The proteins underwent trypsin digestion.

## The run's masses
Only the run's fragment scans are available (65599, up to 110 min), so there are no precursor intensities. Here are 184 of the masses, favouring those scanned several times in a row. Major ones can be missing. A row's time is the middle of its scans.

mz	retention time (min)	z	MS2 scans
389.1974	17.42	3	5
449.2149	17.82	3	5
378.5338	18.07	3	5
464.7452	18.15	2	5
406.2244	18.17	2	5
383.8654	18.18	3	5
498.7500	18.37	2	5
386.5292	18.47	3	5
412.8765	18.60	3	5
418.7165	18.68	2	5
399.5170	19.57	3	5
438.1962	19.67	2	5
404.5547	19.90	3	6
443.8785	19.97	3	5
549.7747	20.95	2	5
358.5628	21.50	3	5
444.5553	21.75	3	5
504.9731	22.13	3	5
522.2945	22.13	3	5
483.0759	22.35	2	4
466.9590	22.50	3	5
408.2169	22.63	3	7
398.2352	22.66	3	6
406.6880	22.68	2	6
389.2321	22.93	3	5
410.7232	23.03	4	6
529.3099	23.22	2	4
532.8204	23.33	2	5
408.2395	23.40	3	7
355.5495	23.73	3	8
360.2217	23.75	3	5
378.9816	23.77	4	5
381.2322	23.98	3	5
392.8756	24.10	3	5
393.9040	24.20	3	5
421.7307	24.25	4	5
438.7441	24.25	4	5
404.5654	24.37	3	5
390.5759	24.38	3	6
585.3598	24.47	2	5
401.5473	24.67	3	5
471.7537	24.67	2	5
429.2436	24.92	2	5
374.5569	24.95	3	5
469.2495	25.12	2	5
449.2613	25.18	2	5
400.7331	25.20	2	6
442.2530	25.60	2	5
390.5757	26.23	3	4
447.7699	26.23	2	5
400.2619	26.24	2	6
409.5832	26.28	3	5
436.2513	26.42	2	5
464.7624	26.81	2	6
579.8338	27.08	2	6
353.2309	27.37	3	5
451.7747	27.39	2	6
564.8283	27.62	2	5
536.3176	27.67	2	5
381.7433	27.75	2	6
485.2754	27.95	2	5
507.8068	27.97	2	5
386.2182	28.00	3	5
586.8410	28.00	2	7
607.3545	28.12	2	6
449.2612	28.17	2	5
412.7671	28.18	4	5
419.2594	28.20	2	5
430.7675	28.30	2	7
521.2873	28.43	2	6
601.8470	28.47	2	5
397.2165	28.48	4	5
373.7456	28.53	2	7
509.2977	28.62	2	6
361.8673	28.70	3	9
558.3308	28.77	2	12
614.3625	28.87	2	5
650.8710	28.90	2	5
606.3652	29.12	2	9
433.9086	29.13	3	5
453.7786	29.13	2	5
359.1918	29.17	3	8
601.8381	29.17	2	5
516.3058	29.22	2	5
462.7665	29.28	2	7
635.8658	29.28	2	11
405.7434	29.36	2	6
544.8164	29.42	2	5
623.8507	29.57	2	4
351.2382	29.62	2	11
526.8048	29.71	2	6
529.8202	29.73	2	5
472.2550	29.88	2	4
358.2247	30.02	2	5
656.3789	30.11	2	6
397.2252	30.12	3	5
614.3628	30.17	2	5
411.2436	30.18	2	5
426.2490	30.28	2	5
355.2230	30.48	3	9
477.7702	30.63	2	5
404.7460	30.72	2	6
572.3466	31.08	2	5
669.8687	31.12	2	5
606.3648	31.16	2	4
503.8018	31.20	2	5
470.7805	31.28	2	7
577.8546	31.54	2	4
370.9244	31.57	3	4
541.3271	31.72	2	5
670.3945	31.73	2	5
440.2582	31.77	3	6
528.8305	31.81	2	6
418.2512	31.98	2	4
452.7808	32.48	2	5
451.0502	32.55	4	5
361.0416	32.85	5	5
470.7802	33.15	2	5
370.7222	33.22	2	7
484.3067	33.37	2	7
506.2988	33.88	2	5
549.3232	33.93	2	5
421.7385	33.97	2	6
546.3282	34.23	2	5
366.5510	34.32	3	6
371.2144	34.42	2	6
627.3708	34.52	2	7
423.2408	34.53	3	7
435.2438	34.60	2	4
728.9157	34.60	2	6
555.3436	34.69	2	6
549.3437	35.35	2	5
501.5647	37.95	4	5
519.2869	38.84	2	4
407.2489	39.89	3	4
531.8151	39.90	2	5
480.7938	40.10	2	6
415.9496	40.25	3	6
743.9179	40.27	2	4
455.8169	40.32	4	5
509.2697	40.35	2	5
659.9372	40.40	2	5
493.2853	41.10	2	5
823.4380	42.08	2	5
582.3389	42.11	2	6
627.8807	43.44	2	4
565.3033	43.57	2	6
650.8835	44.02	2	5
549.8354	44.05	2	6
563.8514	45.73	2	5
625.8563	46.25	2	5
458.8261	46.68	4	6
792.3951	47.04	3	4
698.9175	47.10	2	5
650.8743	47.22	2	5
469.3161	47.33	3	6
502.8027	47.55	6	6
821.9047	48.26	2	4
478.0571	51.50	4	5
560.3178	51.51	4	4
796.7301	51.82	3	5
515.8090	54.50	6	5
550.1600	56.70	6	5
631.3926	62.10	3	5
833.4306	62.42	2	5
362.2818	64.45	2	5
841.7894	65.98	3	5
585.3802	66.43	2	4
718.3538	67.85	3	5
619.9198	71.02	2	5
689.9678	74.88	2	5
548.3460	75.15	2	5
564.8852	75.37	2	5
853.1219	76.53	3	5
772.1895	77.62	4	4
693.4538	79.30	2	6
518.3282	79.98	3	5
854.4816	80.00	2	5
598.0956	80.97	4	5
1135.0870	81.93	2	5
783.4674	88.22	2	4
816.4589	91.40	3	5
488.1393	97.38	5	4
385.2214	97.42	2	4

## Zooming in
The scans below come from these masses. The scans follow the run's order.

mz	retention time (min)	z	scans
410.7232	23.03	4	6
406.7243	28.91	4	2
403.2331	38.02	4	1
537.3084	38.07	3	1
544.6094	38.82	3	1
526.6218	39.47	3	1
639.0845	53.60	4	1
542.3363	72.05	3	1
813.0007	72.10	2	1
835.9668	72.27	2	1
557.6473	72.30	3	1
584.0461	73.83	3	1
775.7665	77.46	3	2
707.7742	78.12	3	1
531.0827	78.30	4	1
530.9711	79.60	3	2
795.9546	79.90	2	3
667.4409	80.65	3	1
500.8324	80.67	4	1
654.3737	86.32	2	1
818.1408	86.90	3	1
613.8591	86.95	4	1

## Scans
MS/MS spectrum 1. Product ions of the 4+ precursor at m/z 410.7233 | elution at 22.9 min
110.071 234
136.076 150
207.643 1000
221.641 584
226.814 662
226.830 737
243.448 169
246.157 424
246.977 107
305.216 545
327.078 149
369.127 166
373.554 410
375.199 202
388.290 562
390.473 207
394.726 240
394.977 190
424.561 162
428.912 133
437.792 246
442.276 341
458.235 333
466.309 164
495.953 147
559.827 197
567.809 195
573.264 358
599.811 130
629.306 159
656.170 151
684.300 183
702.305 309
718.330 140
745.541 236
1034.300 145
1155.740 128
Proposed sequence: (+304.21)-HK(+304.21)EDM(+15.99)EAR
Confidence: 95%
Fragment annotation: imm(H) at 110.071 | b1++ at 221.641 | y2 at 246.157 | tag ion at 305.216 | b4+++ at 373.554 | y3 at 375.199 | precursor-CH4SO++++ at 394.726 | precursor-CH4SO++++ iso1 at 394.977 | b2++ at 437.792 | b1 at 442.276 | y4-CH4SO at 458.235 | b4++ at 559.827 | y7-CH4SO++ at 567.809 | y5-CH4SO at 573.264 | y7++ at 599.811 | y6-CH4SO at 702.305

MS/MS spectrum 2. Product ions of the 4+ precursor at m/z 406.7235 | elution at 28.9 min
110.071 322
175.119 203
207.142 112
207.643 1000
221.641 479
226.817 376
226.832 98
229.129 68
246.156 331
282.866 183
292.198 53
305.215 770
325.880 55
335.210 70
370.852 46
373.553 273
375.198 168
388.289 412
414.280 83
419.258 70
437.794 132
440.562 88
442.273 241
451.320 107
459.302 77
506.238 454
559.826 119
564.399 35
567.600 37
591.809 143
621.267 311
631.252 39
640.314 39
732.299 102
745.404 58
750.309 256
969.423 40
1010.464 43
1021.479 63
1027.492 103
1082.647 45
Against scan 1, this peptide measures about 16.00 Da lighter. The peaks in common include scan 1's b1, b1++, b2++, b4++, b4+++, y2 and y3. Moved by the same mass, divided by the ion's charge: that scan's y7++ to 591.809.
Proposed sequence: (+304.21)-HK(+304.21)EDMEAR
Confidence: 99%
Fragment annotation: imm(H) at 110.071 | y1 at 175.119 | b1++ at 221.641 | y2-NH3 at 229.129 | y2 at 246.156 | b2+++ at 292.198 | tag ion at 305.215 | b3+++ at 335.210 | b4+++ at 373.553 | y3 at 375.198 | a1 at 414.280 | b2++ at 437.794 | b1 at 442.273 | y4 at 506.238 | b4++ at 559.826 | y7++ at 591.809 | y5 at 621.267 | y6-H2O at 732.299 | y6 at 750.309

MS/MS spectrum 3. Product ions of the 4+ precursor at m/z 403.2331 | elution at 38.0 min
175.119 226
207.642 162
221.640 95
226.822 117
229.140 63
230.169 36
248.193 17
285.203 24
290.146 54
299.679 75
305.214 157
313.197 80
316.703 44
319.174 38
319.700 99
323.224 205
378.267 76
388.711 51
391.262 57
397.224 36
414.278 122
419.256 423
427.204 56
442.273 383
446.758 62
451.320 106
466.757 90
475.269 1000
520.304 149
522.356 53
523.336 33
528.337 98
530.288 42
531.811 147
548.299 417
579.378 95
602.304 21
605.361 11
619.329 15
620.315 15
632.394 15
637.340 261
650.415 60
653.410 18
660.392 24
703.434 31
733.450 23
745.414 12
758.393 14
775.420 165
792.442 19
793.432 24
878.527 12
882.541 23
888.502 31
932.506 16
Proposed sequence: (+304.21)-NEIGVRPLHDR
Confidence: 99%
Fragment annotation: y1 at 175.119 | y2 at 290.146 | tag ion at 305.214 | int. GVR at 313.197 | y5++ at 319.174 | y6-NH3++ at 388.711 | a1 at 391.262 | y6++ at 397.224 | b1 at 419.256 | y3 at 427.204 | y7++ at 446.758 | y8-NH3++ at 466.757 | y8++ at 475.269 | a2 at 520.304 | b2-H2O at 530.288 | y9++ at 531.811 | b2 at 548.299 | y5-H2O at 619.329 | y5-NH3 at 620.315 | y5 at 637.340 | y8-NH3 at 932.506

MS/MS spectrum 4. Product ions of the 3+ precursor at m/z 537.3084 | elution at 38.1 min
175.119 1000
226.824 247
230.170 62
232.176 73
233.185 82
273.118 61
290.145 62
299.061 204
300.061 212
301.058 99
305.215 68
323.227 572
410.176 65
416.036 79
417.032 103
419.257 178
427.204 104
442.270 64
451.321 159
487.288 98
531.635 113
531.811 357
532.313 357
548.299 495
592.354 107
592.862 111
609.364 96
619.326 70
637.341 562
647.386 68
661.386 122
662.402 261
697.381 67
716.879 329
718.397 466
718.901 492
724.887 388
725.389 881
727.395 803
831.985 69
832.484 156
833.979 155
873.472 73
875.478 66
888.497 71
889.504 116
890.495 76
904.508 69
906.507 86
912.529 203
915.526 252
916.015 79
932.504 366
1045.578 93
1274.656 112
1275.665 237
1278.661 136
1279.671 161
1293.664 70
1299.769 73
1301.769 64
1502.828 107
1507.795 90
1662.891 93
Same neutral mass as scan 3, in a different charge state and at about the same time. Recurring here: that scan's b1, b2, y1, y2, y3, y5 and y9++.
Proposed sequence: (+304.21)-NEIGVRPLHDR
Confidence: 99%
Fragment annotation: y1 at 175.119 | y2-NH3 at 273.118 | y2 at 290.145 | tag ion at 305.215 | y3-NH3 at 410.176 | b1 at 419.257 | y3 at 427.204 | b6++ at 487.288 | precursor-NH3+++ at 531.635 | y9++ at 531.811 | y9++ iso1 at 532.313 | b2 at 548.299 | b8++ at 592.354 | b8++ iso1 at 592.862 | y5-H2O at 619.326 | y5 at 637.341 | b3 at 661.386 | b4 at 718.397 | y7-NH3 at 875.478 | y8-NH3 at 932.504 | y9-NH3 at 1045.578

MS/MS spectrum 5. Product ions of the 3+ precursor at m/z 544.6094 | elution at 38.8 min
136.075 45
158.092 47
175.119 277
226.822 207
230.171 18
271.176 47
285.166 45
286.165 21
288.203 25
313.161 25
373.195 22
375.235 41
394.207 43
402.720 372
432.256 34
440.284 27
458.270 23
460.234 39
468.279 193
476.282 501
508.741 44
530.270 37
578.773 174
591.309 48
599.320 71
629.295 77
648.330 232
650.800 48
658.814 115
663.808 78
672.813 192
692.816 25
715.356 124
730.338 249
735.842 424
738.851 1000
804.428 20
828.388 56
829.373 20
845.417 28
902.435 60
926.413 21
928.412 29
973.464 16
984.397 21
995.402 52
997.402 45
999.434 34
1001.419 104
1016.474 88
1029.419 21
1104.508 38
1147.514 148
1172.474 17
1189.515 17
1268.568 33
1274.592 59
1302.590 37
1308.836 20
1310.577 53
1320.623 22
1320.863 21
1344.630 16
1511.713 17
Proposed sequence: (+304.21)-YMNDRGDTSIR
Confidence: 99%
Fragment annotation: imm(Y) at 136.075 | y1-NH3 at 158.092 | y1 at 175.119 | y2-NH3 at 271.176 | y2 at 288.203 | y3 at 375.235 | y7-NH3++ at 394.207 | y7++ at 402.720 | a1 at 440.284 | y4-H2O at 458.270 | y8++ at 460.234 | b1 at 468.279 | y4 at 476.282 | y9-NH3++ at 508.741 | b7++ at 578.773 | y5 at 591.309 | b2 at 599.320 | b8++ at 629.295 | y6 at 648.330 | b9-H2O++ at 663.808 | b9++ at 672.813 | y7 at 804.428 | b4 at 828.388 | y8-NH3 at 902.435 | y9-NH3 at 1016.474 | y10-NH3 at 1147.514

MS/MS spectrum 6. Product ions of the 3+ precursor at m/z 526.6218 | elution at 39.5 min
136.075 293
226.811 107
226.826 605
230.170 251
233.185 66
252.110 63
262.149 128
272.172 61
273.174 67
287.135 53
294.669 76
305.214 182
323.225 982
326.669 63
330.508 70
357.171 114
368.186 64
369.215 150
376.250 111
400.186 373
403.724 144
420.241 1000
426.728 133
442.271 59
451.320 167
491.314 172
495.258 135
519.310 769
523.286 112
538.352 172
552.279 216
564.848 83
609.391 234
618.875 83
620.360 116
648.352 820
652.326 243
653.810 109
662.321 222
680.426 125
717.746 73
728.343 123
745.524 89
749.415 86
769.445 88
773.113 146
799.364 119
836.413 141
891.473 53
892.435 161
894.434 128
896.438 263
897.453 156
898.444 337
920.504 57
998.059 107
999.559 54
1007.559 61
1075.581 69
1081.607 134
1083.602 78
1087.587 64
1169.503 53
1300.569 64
Proposed sequence: (+304.21)-AM(+15.99)EM(+15.99)VAASK(+304.21)
Confidence: 90%
Fragment annotation: tag ion at 305.214 | b1 at 376.250 | y1 at 451.320 | b2 at 523.286 | y2 at 538.352 | y3 at 609.391 | b3 at 652.326 | y4 at 680.426 | b4 at 799.364 | b5 at 898.444

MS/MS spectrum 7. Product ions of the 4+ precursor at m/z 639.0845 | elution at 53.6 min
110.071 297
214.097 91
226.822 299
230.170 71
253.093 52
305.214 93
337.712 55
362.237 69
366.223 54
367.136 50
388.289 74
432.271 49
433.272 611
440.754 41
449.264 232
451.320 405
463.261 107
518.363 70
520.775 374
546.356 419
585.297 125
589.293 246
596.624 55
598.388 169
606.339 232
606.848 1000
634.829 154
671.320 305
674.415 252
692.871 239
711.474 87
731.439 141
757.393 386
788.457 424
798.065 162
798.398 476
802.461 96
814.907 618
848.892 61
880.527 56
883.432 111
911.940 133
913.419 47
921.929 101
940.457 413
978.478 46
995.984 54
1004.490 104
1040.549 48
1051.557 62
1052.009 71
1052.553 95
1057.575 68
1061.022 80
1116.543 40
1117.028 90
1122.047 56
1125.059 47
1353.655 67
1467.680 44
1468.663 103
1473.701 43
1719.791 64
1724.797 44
Proposed sequence: (+304.21)-GALQGGHDEGDSREELFK(+304.21)
Confidence: 99%
Fragment annotation: imm(H) at 110.071 | int. HD at 253.093 | tag ion at 305.214 | b1 at 362.237 | int. GGHD at 367.136 | b2 at 433.272 | y1 at 451.320 | b7++ at 463.261 | a3 at 518.363 | b8++ at 520.775 | b3 at 546.356 | b9++ at 585.297 | y12+++ at 589.293 | y2 at 598.388 | y7++ at 606.848 | precursor-NH3++++ at 634.829 | b11++ at 671.320 | b4 at 674.415 | y9++ at 692.871 | y3 at 711.474 | b5 at 731.439 | y10++ at 757.393 | b6 at 788.457 | y11++ at 814.907 | b14-NH3++ at 848.892 | y12++ at 883.432 | y13++ at 911.940 | b15-NH3++ at 913.419 | b15++ at 921.929 | y14++ at 940.457 | b16++ at 978.478 | y15++ at 1004.490 | b8 at 1040.549 | b17++ at 1052.009 | y16++ at 1061.022

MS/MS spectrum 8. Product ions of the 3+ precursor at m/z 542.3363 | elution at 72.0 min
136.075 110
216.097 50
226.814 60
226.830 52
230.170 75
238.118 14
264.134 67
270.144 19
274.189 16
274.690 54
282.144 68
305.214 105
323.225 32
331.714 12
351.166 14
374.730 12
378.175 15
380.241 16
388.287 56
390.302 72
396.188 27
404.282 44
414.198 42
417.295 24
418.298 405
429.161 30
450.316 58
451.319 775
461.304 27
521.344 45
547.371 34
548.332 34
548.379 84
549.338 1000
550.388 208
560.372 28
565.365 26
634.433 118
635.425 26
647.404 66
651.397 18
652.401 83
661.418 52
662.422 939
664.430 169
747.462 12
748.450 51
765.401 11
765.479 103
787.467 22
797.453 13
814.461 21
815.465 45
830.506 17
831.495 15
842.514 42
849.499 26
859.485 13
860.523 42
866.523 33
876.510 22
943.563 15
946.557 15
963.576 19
Proposed sequence: (+304.21)-IMIPTTNVK(+304.21)
Confidence: 99%
Fragment annotation: int. TN at 216.097 | tag ion at 305.214 | y4-NH3++ at 374.730 | a1 at 390.302 | int. PTTN at 414.198 | b1 at 418.298 | y1 at 451.319 | a2 at 521.344 | b2 at 549.338 | y2 at 550.388 | a3 at 634.433 | y3-NH3 at 647.404 | b3 at 662.422 | y3 at 664.430 | y4-H2O at 747.462 | y4-NH3 at 748.450 | y4 at 765.479 | b5-H2O at 842.514 | y5-NH3 at 849.499 | b5 at 860.523 | y5 at 866.523 | b6-H2O at 943.563 | y6-NH3 at 946.557 | y6 at 963.576

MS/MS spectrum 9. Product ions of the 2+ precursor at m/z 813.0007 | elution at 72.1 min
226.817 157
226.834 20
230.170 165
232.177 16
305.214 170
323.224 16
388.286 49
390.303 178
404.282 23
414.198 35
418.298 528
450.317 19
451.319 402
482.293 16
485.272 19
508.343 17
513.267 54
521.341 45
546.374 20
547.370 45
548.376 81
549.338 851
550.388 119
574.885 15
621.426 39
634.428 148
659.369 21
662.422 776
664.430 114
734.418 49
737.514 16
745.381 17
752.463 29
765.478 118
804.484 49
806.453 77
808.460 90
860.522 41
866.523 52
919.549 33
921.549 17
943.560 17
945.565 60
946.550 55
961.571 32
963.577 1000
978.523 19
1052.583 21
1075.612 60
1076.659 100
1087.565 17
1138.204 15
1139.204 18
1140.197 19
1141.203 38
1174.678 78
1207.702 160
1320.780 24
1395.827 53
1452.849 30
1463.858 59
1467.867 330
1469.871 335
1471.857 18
The same neutral mass as scan 8, in a different charge state and at about the same time. Shared peaks include that scan's b3, b5, y1, y2, y3, y4, y5 and y6.
Proposed sequence: (+304.21)-IMIPTTNVK(+304.21)
Confidence: 99%
Fragment annotation: tag ion at 305.214 | a1 at 390.303 | int. PTTN at 414.198 | b1 at 418.298 | y1 at 451.319 | y6++ at 482.293 | int. PTTNV at 513.267 | a2 at 521.341 | b2 at 549.338 | y2 at 550.388 | a3 at 634.428 | b3 at 662.422 | y3 at 664.430 | y4 at 765.478 | precursor-NH3++ at 804.484 | b5 at 860.522 | y5 at 866.523 | b6-H2O at 943.560 | y6-H2O at 945.565 | y6-NH3 at 946.550 | b6 at 961.571 | y6 at 963.577 | b7 at 1075.612 | y7 at 1076.659 | b8 at 1174.678 | y8 at 1207.702

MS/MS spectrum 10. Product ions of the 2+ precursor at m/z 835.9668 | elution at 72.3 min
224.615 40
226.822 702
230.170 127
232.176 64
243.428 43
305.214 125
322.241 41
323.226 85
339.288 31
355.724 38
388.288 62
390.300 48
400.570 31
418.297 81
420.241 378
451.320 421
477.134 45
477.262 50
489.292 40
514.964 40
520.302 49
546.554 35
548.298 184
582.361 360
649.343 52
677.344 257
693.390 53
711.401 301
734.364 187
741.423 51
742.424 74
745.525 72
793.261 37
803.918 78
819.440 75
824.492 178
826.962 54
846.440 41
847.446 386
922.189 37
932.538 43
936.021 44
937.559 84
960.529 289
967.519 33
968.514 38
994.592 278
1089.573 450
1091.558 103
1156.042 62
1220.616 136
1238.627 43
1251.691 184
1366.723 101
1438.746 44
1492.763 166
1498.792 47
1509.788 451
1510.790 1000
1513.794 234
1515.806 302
Proposed sequence: (+304.21)-DGAEGLLEMK(+304.21)
Confidence: 99%
Fragment annotation: tag ion at 305.214 | b1 at 420.241 | y1 at 451.320 | b2 at 477.262 | y6-NH3++ at 489.292 | a3 at 520.302 | b3 at 548.298 | y2 at 582.361 | a4 at 649.343 | b4 at 677.344 | y3-H2O at 693.390 | y3 at 711.401 | b5 at 734.364 | y4 at 824.492 | precursor-H2O++ at 826.962 | b6 at 847.446 | a7 at 932.538 | y5 at 937.559 | b7 at 960.529 | y6 at 994.592 | b8 at 1089.573 | b9 at 1220.616 | y9 at 1251.691

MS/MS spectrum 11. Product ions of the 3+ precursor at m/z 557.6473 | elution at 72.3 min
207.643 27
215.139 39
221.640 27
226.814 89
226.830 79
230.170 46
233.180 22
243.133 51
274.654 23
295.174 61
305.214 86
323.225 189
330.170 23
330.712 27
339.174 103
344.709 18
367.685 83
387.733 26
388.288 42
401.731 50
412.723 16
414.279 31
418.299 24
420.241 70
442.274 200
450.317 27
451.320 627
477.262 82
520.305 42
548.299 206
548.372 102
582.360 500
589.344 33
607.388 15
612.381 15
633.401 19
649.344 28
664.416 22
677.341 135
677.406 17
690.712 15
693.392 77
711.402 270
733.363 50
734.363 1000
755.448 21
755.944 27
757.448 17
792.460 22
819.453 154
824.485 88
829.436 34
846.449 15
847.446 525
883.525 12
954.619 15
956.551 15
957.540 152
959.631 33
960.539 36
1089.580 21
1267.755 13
The same neutral mass as scan 10, at another charge and at about the same time. Recurring here: scan 10's b5, b6, b7, b8, y1, y2, y3 and y4.
Proposed sequence: (+304.21)-DGAEGLLEMK(+304.21)
Confidence: 99%
Fragment annotation: int. LE-CO at 215.139 | int. LE at 243.133 | tag ion at 305.214 | b1 at 420.241 | y1 at 451.320 | b2 at 477.262 | a3 at 520.305 | b3 at 548.299 | y2 at 582.360 | a4 at 649.344 | b4 at 677.341 | y3-H2O at 693.392 | y3 at 711.402 | b5 at 734.363 | a6 at 819.453 | y4 at 824.485 | b6-H2O at 829.436 | b6 at 847.446 | b7 at 960.539 | b8 at 1089.580

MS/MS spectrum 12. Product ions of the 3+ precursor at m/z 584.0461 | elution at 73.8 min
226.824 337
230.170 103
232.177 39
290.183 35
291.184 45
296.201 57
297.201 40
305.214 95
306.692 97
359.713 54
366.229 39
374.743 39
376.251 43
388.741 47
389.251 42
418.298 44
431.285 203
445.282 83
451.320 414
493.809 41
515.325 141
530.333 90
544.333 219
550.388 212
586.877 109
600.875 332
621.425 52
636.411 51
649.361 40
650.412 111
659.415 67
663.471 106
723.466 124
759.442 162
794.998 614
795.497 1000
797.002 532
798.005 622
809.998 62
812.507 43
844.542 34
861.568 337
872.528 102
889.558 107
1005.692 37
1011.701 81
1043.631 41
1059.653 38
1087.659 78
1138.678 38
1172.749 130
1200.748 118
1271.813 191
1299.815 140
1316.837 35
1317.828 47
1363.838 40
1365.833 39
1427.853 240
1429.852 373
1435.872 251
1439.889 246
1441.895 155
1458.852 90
Proposed sequence: (+304.21)-ARPFLPTLVK(+304.21)
Confidence: 99%
Fragment annotation: tag ion at 305.214 | b3-NH3++ at 306.692 | b1 at 376.251 | b4++ at 388.741 | y5++ at 431.285 | b5++ at 445.282 | y1 at 451.320 | b6++ at 493.809 | b2-NH3 at 515.325 | b7++ at 544.333 | y2 at 550.388 | b8++ at 600.875 | b9++ at 650.412 | y3 at 663.471 | b4-NH3 at 759.442 | y5-NH3 at 844.542 | y5 at 861.568 | b5-NH3 at 872.528 | b5 at 889.558 | b7 at 1087.659 | a8 at 1172.749 | b8 at 1200.748 | a9 at 1271.813 | b9 at 1299.815

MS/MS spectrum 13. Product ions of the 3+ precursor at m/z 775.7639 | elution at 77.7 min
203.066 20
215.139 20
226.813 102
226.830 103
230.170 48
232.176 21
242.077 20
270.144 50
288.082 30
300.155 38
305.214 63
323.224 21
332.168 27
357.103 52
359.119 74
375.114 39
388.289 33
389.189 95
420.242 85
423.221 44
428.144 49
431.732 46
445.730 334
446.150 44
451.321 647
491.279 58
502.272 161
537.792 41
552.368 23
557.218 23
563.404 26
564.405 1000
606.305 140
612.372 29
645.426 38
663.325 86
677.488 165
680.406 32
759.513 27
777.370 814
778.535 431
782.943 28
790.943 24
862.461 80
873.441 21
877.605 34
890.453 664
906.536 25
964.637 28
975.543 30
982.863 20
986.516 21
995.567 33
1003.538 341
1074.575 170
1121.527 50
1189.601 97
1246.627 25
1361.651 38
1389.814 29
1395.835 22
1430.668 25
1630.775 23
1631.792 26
Proposed sequence: (+304.21)-DAN(+0.98)GNLLADGDSVTIIK(+304.21)
Confidence: 99%
Fragment annotation: int. DS at 203.066 | int. TI at 215.139 | int. DGD at 288.082 | int. LAD at 300.155 | tag ion at 305.214 | int. ADGD at 359.119 | int. DGDS at 375.114 | b1 at 420.242 | y1 at 451.321 | b2 at 491.279 | y2 at 564.405 | b3 at 606.305 | b4 at 663.325 | y3 at 677.488 | b5 at 777.370 | y4 at 778.535 | a6 at 862.461 | y5 at 877.605 | b6 at 890.453 | y6 at 964.637 | a7 at 975.543 | b7-NH3 at 986.516 | b7 at 1003.538 | b8 at 1074.575 | b9 at 1189.601 | b10 at 1246.627 | b11 at 1361.651 | b12-H2O at 1430.668 | b14-H2O at 1630.775 | b14-H2O iso1 at 1631.792

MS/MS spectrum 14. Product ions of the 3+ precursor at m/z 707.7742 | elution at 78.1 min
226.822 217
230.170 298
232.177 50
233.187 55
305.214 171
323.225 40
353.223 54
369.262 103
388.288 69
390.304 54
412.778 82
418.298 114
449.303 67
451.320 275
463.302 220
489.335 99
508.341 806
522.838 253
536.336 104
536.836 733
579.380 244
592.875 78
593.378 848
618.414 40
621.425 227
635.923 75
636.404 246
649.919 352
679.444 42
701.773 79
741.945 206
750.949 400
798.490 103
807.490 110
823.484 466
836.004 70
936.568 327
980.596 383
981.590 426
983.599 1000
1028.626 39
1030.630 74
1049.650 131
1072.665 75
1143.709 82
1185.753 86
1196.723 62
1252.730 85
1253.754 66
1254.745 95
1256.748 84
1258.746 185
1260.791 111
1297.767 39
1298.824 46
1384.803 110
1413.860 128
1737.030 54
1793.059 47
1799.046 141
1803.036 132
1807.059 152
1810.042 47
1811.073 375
Proposed sequence: (+304.21)-K(+304.21)STFLLDSLGK(+304.21)
Confidence: 99%
Fragment annotation: tag ion at 305.214 | b1++ at 369.262 | b2++ at 412.778 | y1 at 451.320 | b3++ at 463.302 | y2 at 508.341 | b4++ at 536.836 | b5++ at 593.378 | y3 at 621.425 | b6++ at 649.919 | precursor-H2O+++ at 701.773 | b8-H2O++ at 741.945 | b8++ at 750.949 | b9-H2O++ at 798.490 | b9++ at 807.490 | y5 at 823.484 | b10++ at 836.004 | y6 at 936.568 | y7 at 1049.650 | b4 at 1072.665 | b5 at 1185.753 | y8 at 1196.723 | y9 at 1297.767 | b6 at 1298.824 | y10 at 1384.803 | b7 at 1413.860

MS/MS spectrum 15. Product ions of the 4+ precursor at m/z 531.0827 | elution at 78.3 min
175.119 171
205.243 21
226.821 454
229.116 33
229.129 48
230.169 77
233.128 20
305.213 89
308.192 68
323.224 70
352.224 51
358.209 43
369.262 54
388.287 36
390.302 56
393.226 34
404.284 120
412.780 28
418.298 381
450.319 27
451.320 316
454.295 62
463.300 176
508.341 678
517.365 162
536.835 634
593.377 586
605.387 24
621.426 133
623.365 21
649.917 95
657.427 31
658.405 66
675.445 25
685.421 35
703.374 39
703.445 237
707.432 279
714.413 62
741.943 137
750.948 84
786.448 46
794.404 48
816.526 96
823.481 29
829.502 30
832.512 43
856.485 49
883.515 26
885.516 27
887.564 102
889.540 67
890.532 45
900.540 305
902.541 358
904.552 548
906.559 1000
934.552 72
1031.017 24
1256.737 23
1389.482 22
The same neutral mass as scan 14, at another charge and at about the same time. Shared peaks include that scan's b4++, b5++, b6++, b8++, y1, y2, y3 and y5.
Proposed sequence: (+304.21)-K(+304.21)STFLLDSLGK(+304.21)
Confidence: 99%
Fragment annotation: tag ion at 305.213 | b1++ at 369.262 | b2++ at 412.780 | y1 at 451.320 | b3-H2O++ at 454.295 | b3++ at 463.300 | y2 at 508.341 | b4++ at 536.835 | b5++ at 593.377 | y3 at 621.426 | b6++ at 649.917 | b7++ at 707.432 | b8-H2O++ at 741.943 | b8++ at 750.948 | y5 at 823.481

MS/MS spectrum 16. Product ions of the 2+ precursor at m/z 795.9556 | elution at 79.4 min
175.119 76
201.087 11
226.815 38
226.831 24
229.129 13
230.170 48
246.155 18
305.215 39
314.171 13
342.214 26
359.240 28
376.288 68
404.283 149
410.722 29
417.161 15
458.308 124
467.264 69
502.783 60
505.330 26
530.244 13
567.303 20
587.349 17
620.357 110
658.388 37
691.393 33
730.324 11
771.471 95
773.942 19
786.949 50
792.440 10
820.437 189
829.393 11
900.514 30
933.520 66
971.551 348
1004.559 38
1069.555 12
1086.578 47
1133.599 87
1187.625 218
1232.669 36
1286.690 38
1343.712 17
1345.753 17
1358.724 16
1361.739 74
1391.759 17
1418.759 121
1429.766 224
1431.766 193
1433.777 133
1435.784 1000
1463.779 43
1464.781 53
Proposed sequence: (+304.21)-VTDAEIAEVLAR
Confidence: 99%
Fragment annotation: y1 at 175.119 | int. AE at 201.087 | y2-NH3 at 229.129 | y2 at 246.155 | tag ion at 305.215 | int. AEI at 314.171 | y3-NH3 at 342.214 | y3 at 359.240 | a1 at 376.288 | b1 at 404.283 | int. TDAE at 417.161 | y4 at 458.308 | b2 at 505.330 | y5 at 587.349 | b3 at 620.357 | y6 at 658.388 | b4 at 691.393 | y7 at 771.471 | precursor-H2O++ at 786.949 | a5 at 792.440 | b5 at 820.437 | y8 at 900.514 | b6 at 933.520 | y9 at 971.551 | b7 at 1004.559 | y10-NH3 at 1069.555 | y10 at 1086.578 | b8 at 1133.599 | y11 at 1187.625 | b9 at 1232.669 | b10 at 1345.753

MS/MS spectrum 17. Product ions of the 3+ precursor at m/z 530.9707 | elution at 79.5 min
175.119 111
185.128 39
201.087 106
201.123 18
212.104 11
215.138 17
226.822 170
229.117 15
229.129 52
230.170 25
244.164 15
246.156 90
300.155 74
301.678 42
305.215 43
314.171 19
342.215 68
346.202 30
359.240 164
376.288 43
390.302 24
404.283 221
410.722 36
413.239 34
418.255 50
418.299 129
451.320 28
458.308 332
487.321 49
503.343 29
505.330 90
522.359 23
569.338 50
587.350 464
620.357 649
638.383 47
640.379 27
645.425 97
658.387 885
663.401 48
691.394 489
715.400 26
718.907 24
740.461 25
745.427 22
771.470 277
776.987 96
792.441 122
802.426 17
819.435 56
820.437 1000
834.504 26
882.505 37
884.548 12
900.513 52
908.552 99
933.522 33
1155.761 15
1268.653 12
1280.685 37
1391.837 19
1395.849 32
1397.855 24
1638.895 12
The same neutral mass as scan 16, at another charge and at about the same time. Recurring here: scan 16's y1, y2, y3, y4, y5, y6, y7 and y8.
Proposed sequence: (+304.21)-VTDAEIAEVLAR
Confidence: 99%
Fragment annotation: y1 at 175.119 | int. IA at 185.128 | int. AE at 201.087 | int. EV-CO at 201.123 | int. EV at 229.117 | y2-NH3 at 229.129 | y2 at 246.156 | int. AEV at 300.155 | tag ion at 305.215 | int. AEI at 314.171 | y3-NH3 at 342.215 | y3 at 359.240 | a1 at 376.288 | b1 at 404.283 | int. IAEV at 413.239 | y4 at 458.308 | b2-H2O at 487.321 | b2 at 505.330 | y5-H2O at 569.338 | y5 at 587.350 | b3 at 620.357 | y6-H2O at 640.379 | y6 at 658.387 | a4 at 663.401 | b4 at 691.394 | y7 at 771.470 | a5 at 792.441 | b5-H2O at 802.426 | b5 at 820.437 | y8-H2O at 882.505 | y8 at 900.513 | b6 at 933.522

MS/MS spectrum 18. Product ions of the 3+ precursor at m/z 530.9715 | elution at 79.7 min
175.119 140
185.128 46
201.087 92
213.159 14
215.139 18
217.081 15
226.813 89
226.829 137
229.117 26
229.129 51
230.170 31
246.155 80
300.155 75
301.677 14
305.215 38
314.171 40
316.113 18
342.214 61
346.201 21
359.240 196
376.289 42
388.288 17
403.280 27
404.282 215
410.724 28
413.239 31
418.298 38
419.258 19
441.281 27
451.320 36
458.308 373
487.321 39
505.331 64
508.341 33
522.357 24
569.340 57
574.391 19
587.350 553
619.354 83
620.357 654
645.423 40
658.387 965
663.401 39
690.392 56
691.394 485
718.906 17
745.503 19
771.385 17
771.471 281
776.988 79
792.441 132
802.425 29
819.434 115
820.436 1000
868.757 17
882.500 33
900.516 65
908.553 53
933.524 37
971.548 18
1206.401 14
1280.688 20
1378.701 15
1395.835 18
Same precursor as scan 17 and at about the same time. Recurring here: that scan's y1, y2, y3, y4, y5, y6, y7 and y8.
Proposed sequence: (+304.21)-VTDAEIAEVLAR
Confidence: 99%
Fragment annotation: y1 at 175.119 | int. IA at 185.128 | int. AE at 201.087 | int. VL at 213.159 | int. TD at 217.081 | int. EV at 229.117 | y2-NH3 at 229.129 | y2 at 246.155 | int. AEV at 300.155 | tag ion at 305.215 | int. AEI at 314.171 | int. DAE at 316.113 | y3-NH3 at 342.214 | y3 at 359.240 | a1 at 376.289 | b1 at 404.282 | int. IAEV at 413.239 | y4-NH3 at 441.281 | y4 at 458.308 | b2-H2O at 487.321 | b2 at 505.331 | y5-H2O at 569.340 | y5 at 587.350 | b3 at 620.357 | y6 at 658.387 | a4 at 663.401 | b4 at 691.394 | y7 at 771.471 | a5 at 792.441 | b5-H2O at 802.425 | b5 at 820.436 | y8-H2O at 882.500 | y8 at 900.516 | b6 at 933.524 | y9 at 971.548

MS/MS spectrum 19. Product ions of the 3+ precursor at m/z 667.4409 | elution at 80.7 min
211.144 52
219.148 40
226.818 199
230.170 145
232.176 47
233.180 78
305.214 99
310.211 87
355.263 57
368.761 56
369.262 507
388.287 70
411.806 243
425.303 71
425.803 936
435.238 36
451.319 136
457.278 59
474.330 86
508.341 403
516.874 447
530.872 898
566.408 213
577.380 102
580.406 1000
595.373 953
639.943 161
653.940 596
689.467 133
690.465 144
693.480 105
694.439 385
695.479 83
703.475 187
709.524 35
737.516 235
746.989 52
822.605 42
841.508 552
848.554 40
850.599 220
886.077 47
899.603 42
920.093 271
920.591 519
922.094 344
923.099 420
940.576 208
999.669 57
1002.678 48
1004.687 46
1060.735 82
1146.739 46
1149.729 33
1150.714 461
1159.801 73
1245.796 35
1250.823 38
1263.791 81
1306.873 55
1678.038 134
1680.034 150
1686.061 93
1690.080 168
Proposed sequence: (+304.21)-K(+304.21)IPLVFVSGK(+304.21)
Confidence: 99%
Fragment annotation: int. IP at 211.144 | tag ion at 305.214 | int. PLV at 310.211 | b1++ at 369.262 | b2++ at 425.803 | y1 at 451.319 | int. PLVF at 457.278 | b3++ at 474.330 | y2 at 508.341 | b4++ at 530.872 | b5++ at 580.406 | y3 at 595.373 | b6++ at 653.940 | y4 at 694.439 | b7++ at 703.475 | a1 at 709.524 | b1 at 737.516 | b8++ at 746.989 | a2 at 822.605 | y5 at 841.508 | b2 at 850.599 | y6 at 940.576 | b4 at 1060.735 | y8 at 1150.714 | b5 at 1159.801 | y9-H2O at 1245.796 | y9 at 1263.791 | b6 at 1306.873

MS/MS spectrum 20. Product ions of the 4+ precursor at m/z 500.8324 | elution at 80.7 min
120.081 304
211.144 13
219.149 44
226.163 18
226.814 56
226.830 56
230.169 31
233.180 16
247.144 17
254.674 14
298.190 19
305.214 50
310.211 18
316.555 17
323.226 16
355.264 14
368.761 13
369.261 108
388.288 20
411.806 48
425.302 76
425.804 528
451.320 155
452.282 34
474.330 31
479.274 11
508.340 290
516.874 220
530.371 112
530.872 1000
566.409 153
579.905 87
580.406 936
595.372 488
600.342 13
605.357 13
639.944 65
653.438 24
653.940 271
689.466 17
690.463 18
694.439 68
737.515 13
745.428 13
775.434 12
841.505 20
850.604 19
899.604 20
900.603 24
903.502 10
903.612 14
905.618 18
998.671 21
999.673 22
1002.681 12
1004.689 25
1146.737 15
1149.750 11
Same neutral mass as scan 19, at another charge and at about the same time. Recurring here: that scan's b4++, b5++, b6++, y1, y2, y3, y4 and y5.
Proposed sequence: (+304.21)-K(+304.21)IPLVFVSGK(+304.21)
Confidence: 99%
Fragment annotation: imm(F) at 120.081 | int. IP at 211.144 | int. VF-CO at 219.149 | y1++ at 226.163 | int. VF at 247.144 | y2++ at 254.674 | y3++ at 298.190 | tag ion at 305.214 | int. PLV at 310.211 | b1++ at 369.261 | b2++ at 425.804 | y1 at 451.320 | b3++ at 474.330 | y2 at 508.340 | b4++ at 530.872 | b5++ at 580.406 | y3 at 595.372 | b6++ at 653.940 | y4 at 694.439 | b1 at 737.515 | y5 at 841.505 | b2 at 850.604

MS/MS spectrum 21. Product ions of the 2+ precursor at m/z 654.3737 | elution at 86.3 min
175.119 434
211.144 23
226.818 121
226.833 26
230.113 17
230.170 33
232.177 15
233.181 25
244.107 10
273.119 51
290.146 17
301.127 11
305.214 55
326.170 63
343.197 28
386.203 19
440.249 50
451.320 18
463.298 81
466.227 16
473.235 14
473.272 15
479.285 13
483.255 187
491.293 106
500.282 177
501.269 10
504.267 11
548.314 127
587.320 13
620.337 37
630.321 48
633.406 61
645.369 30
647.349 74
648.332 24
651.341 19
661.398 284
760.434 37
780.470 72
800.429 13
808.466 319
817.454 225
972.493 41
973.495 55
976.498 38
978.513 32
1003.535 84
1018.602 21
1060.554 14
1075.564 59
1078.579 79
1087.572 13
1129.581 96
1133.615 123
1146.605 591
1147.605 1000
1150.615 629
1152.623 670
Proposed sequence: (+304.21)-WGLFPLDR
Confidence: 99%
Fragment annotation: y1 at 175.119 | y2-NH3 at 273.119 | y2 at 290.146 | tag ion at 305.214 | int. PLD at 326.170 | y3-NH3 at 386.203 | a1 at 463.298 | int. FPLD at 473.235 | y4-NH3 at 483.255 | b1 at 491.293 | y4 at 500.282 | b2 at 548.314 | y5-NH3 at 630.321 | a3 at 633.406 | precursor-H2O++ at 645.369 | y5 at 647.349 | b3 at 661.398 | y6 at 760.434 | a4 at 780.470 | y7-NH3 at 800.429 | b4 at 808.466 | y7 at 817.454 | b6 at 1018.602

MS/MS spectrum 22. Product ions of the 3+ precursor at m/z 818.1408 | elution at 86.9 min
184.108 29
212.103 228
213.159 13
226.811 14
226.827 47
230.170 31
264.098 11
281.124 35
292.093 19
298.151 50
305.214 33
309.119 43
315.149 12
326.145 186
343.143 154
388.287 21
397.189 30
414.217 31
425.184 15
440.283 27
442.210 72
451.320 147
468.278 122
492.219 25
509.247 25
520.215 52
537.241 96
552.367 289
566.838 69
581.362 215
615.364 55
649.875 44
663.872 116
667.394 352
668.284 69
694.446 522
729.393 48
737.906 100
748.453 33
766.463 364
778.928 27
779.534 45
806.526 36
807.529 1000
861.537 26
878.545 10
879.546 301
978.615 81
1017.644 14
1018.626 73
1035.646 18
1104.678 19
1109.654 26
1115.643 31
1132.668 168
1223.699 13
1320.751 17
Proposed sequence: (+304.21)-YLLLPNNPNMVIVDTK(+304.21)
Confidence: 99%
Fragment annotation: int. PN-CO at 184.108 | int. PN at 212.103 | int. VI at 213.159 | tag ion at 305.214 | int. PNN at 326.145 | int. PNM at 343.143 | int. PNMV at 442.210 | y1 at 451.320 | b1 at 468.278 | int. PNNPN at 537.241 | y2 at 552.367 | b2 at 581.362 | y3 at 667.394 | int. PNNPNM at 668.284 | b3 at 694.446 | y4-H2O at 748.453 | y4 at 766.463 | a4 at 779.534 | b4 at 807.529 | y5-H2O at 861.537 | y5 at 879.546 | y6 at 978.615 | b6 at 1018.626 | a7 at 1104.678 | y7 at 1109.654 | b7-NH3 at 1115.643 | b7 at 1132.668 | y8 at 1223.699 | y9 at 1320.751

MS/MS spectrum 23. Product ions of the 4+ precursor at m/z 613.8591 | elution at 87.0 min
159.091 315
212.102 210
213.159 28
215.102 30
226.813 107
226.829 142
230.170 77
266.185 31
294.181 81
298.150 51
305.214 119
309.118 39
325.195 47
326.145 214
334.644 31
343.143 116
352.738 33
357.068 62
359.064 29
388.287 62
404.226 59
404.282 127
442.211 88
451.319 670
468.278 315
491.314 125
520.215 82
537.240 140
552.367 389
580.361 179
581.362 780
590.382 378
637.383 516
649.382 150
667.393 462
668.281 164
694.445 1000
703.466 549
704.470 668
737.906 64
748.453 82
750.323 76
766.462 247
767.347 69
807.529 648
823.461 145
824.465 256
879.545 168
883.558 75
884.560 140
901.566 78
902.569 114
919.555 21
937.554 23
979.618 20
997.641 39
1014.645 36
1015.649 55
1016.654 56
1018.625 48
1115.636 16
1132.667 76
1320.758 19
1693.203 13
The same neutral mass as scan 22, in a different charge state and at about the same time. Shared peaks include that scan's b6, b7, y1, y2, y3, y4, y5 and y9.
Proposed sequence: (+304.21)-YLLLPNNPNMVIVDTK(+304.21)
Confidence: 99%
Fragment annotation: int. PN at 212.102 | int. VI at 213.159 | int. VD at 215.102 | tag ion at 305.214 | y3-H2O++ at 325.195 | int. PNN at 326.145 | int. PNM at 343.143 | int. PNMV at 442.211 | y1 at 451.319 | b1 at 468.278 | int. PNNPN at 537.240 | y2 at 552.367 | b2 at 581.362 | y3-H2O at 649.382 | y3 at 667.393 | int. PNNPNM at 668.281 | b3 at 694.445 | y4-H2O at 748.453 | y4 at 766.462 | b4 at 807.529 | y5 at 879.545 | b6 at 1018.625 | b7-NH3 at 1115.636 | b7 at 1132.667 | y9 at 1320.758

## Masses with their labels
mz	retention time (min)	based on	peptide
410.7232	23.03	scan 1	(+304.21)-HK(+304.21)EDM(+15.99)EAR
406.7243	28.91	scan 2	(+304.21)-HK(+304.21)EDMEAR
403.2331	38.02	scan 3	(+304.21)-NEIGVRPLHDR
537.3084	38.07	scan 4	(+304.21)-NEIGVRPLHDR
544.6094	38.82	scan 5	(+304.21)-YMNDRGDTSIR
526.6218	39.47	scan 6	(+304.21)-AM(+15.99)EM(+15.99)VAASK(+304.21)
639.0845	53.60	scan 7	(+304.21)-GALQGGHDEGDSREELFK(+304.21)
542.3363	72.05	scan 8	(+304.21)-IMIPTTNVK(+304.21)
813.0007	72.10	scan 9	(+304.21)-IMIPTTNVK(+304.21)
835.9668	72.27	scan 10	(+304.21)-DGAEGLLEMK(+304.21)
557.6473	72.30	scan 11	(+304.21)-DGAEGLLEMK(+304.21)
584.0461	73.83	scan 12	(+304.21)-ARPFLPTLVK(+304.21)
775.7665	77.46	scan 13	(+304.21)-DAN(+0.98)GNLLADGDSVTIIK(+304.21)
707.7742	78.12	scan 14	(+304.21)-K(+304.21)STFLLDSLGK(+304.21)
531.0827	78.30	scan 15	(+304.21)-K(+304.21)STFLLDSLGK(+304.21)
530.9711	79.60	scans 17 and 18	(+304.21)-VTDAEIAEVLAR
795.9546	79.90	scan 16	(+304.21)-VTDAEIAEVLAR
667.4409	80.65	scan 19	(+304.21)-K(+304.21)IPLVFVSGK(+304.21)
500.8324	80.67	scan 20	(+304.21)-K(+304.21)IPLVFVSGK(+304.21)
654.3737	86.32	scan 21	(+304.21)-WGLFPLDR
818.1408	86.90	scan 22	(+304.21)-YLLLPNNPNMVIVDTK(+304.21)
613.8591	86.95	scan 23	(+304.21)-YLLLPNNPNMVIVDTK(+304.21)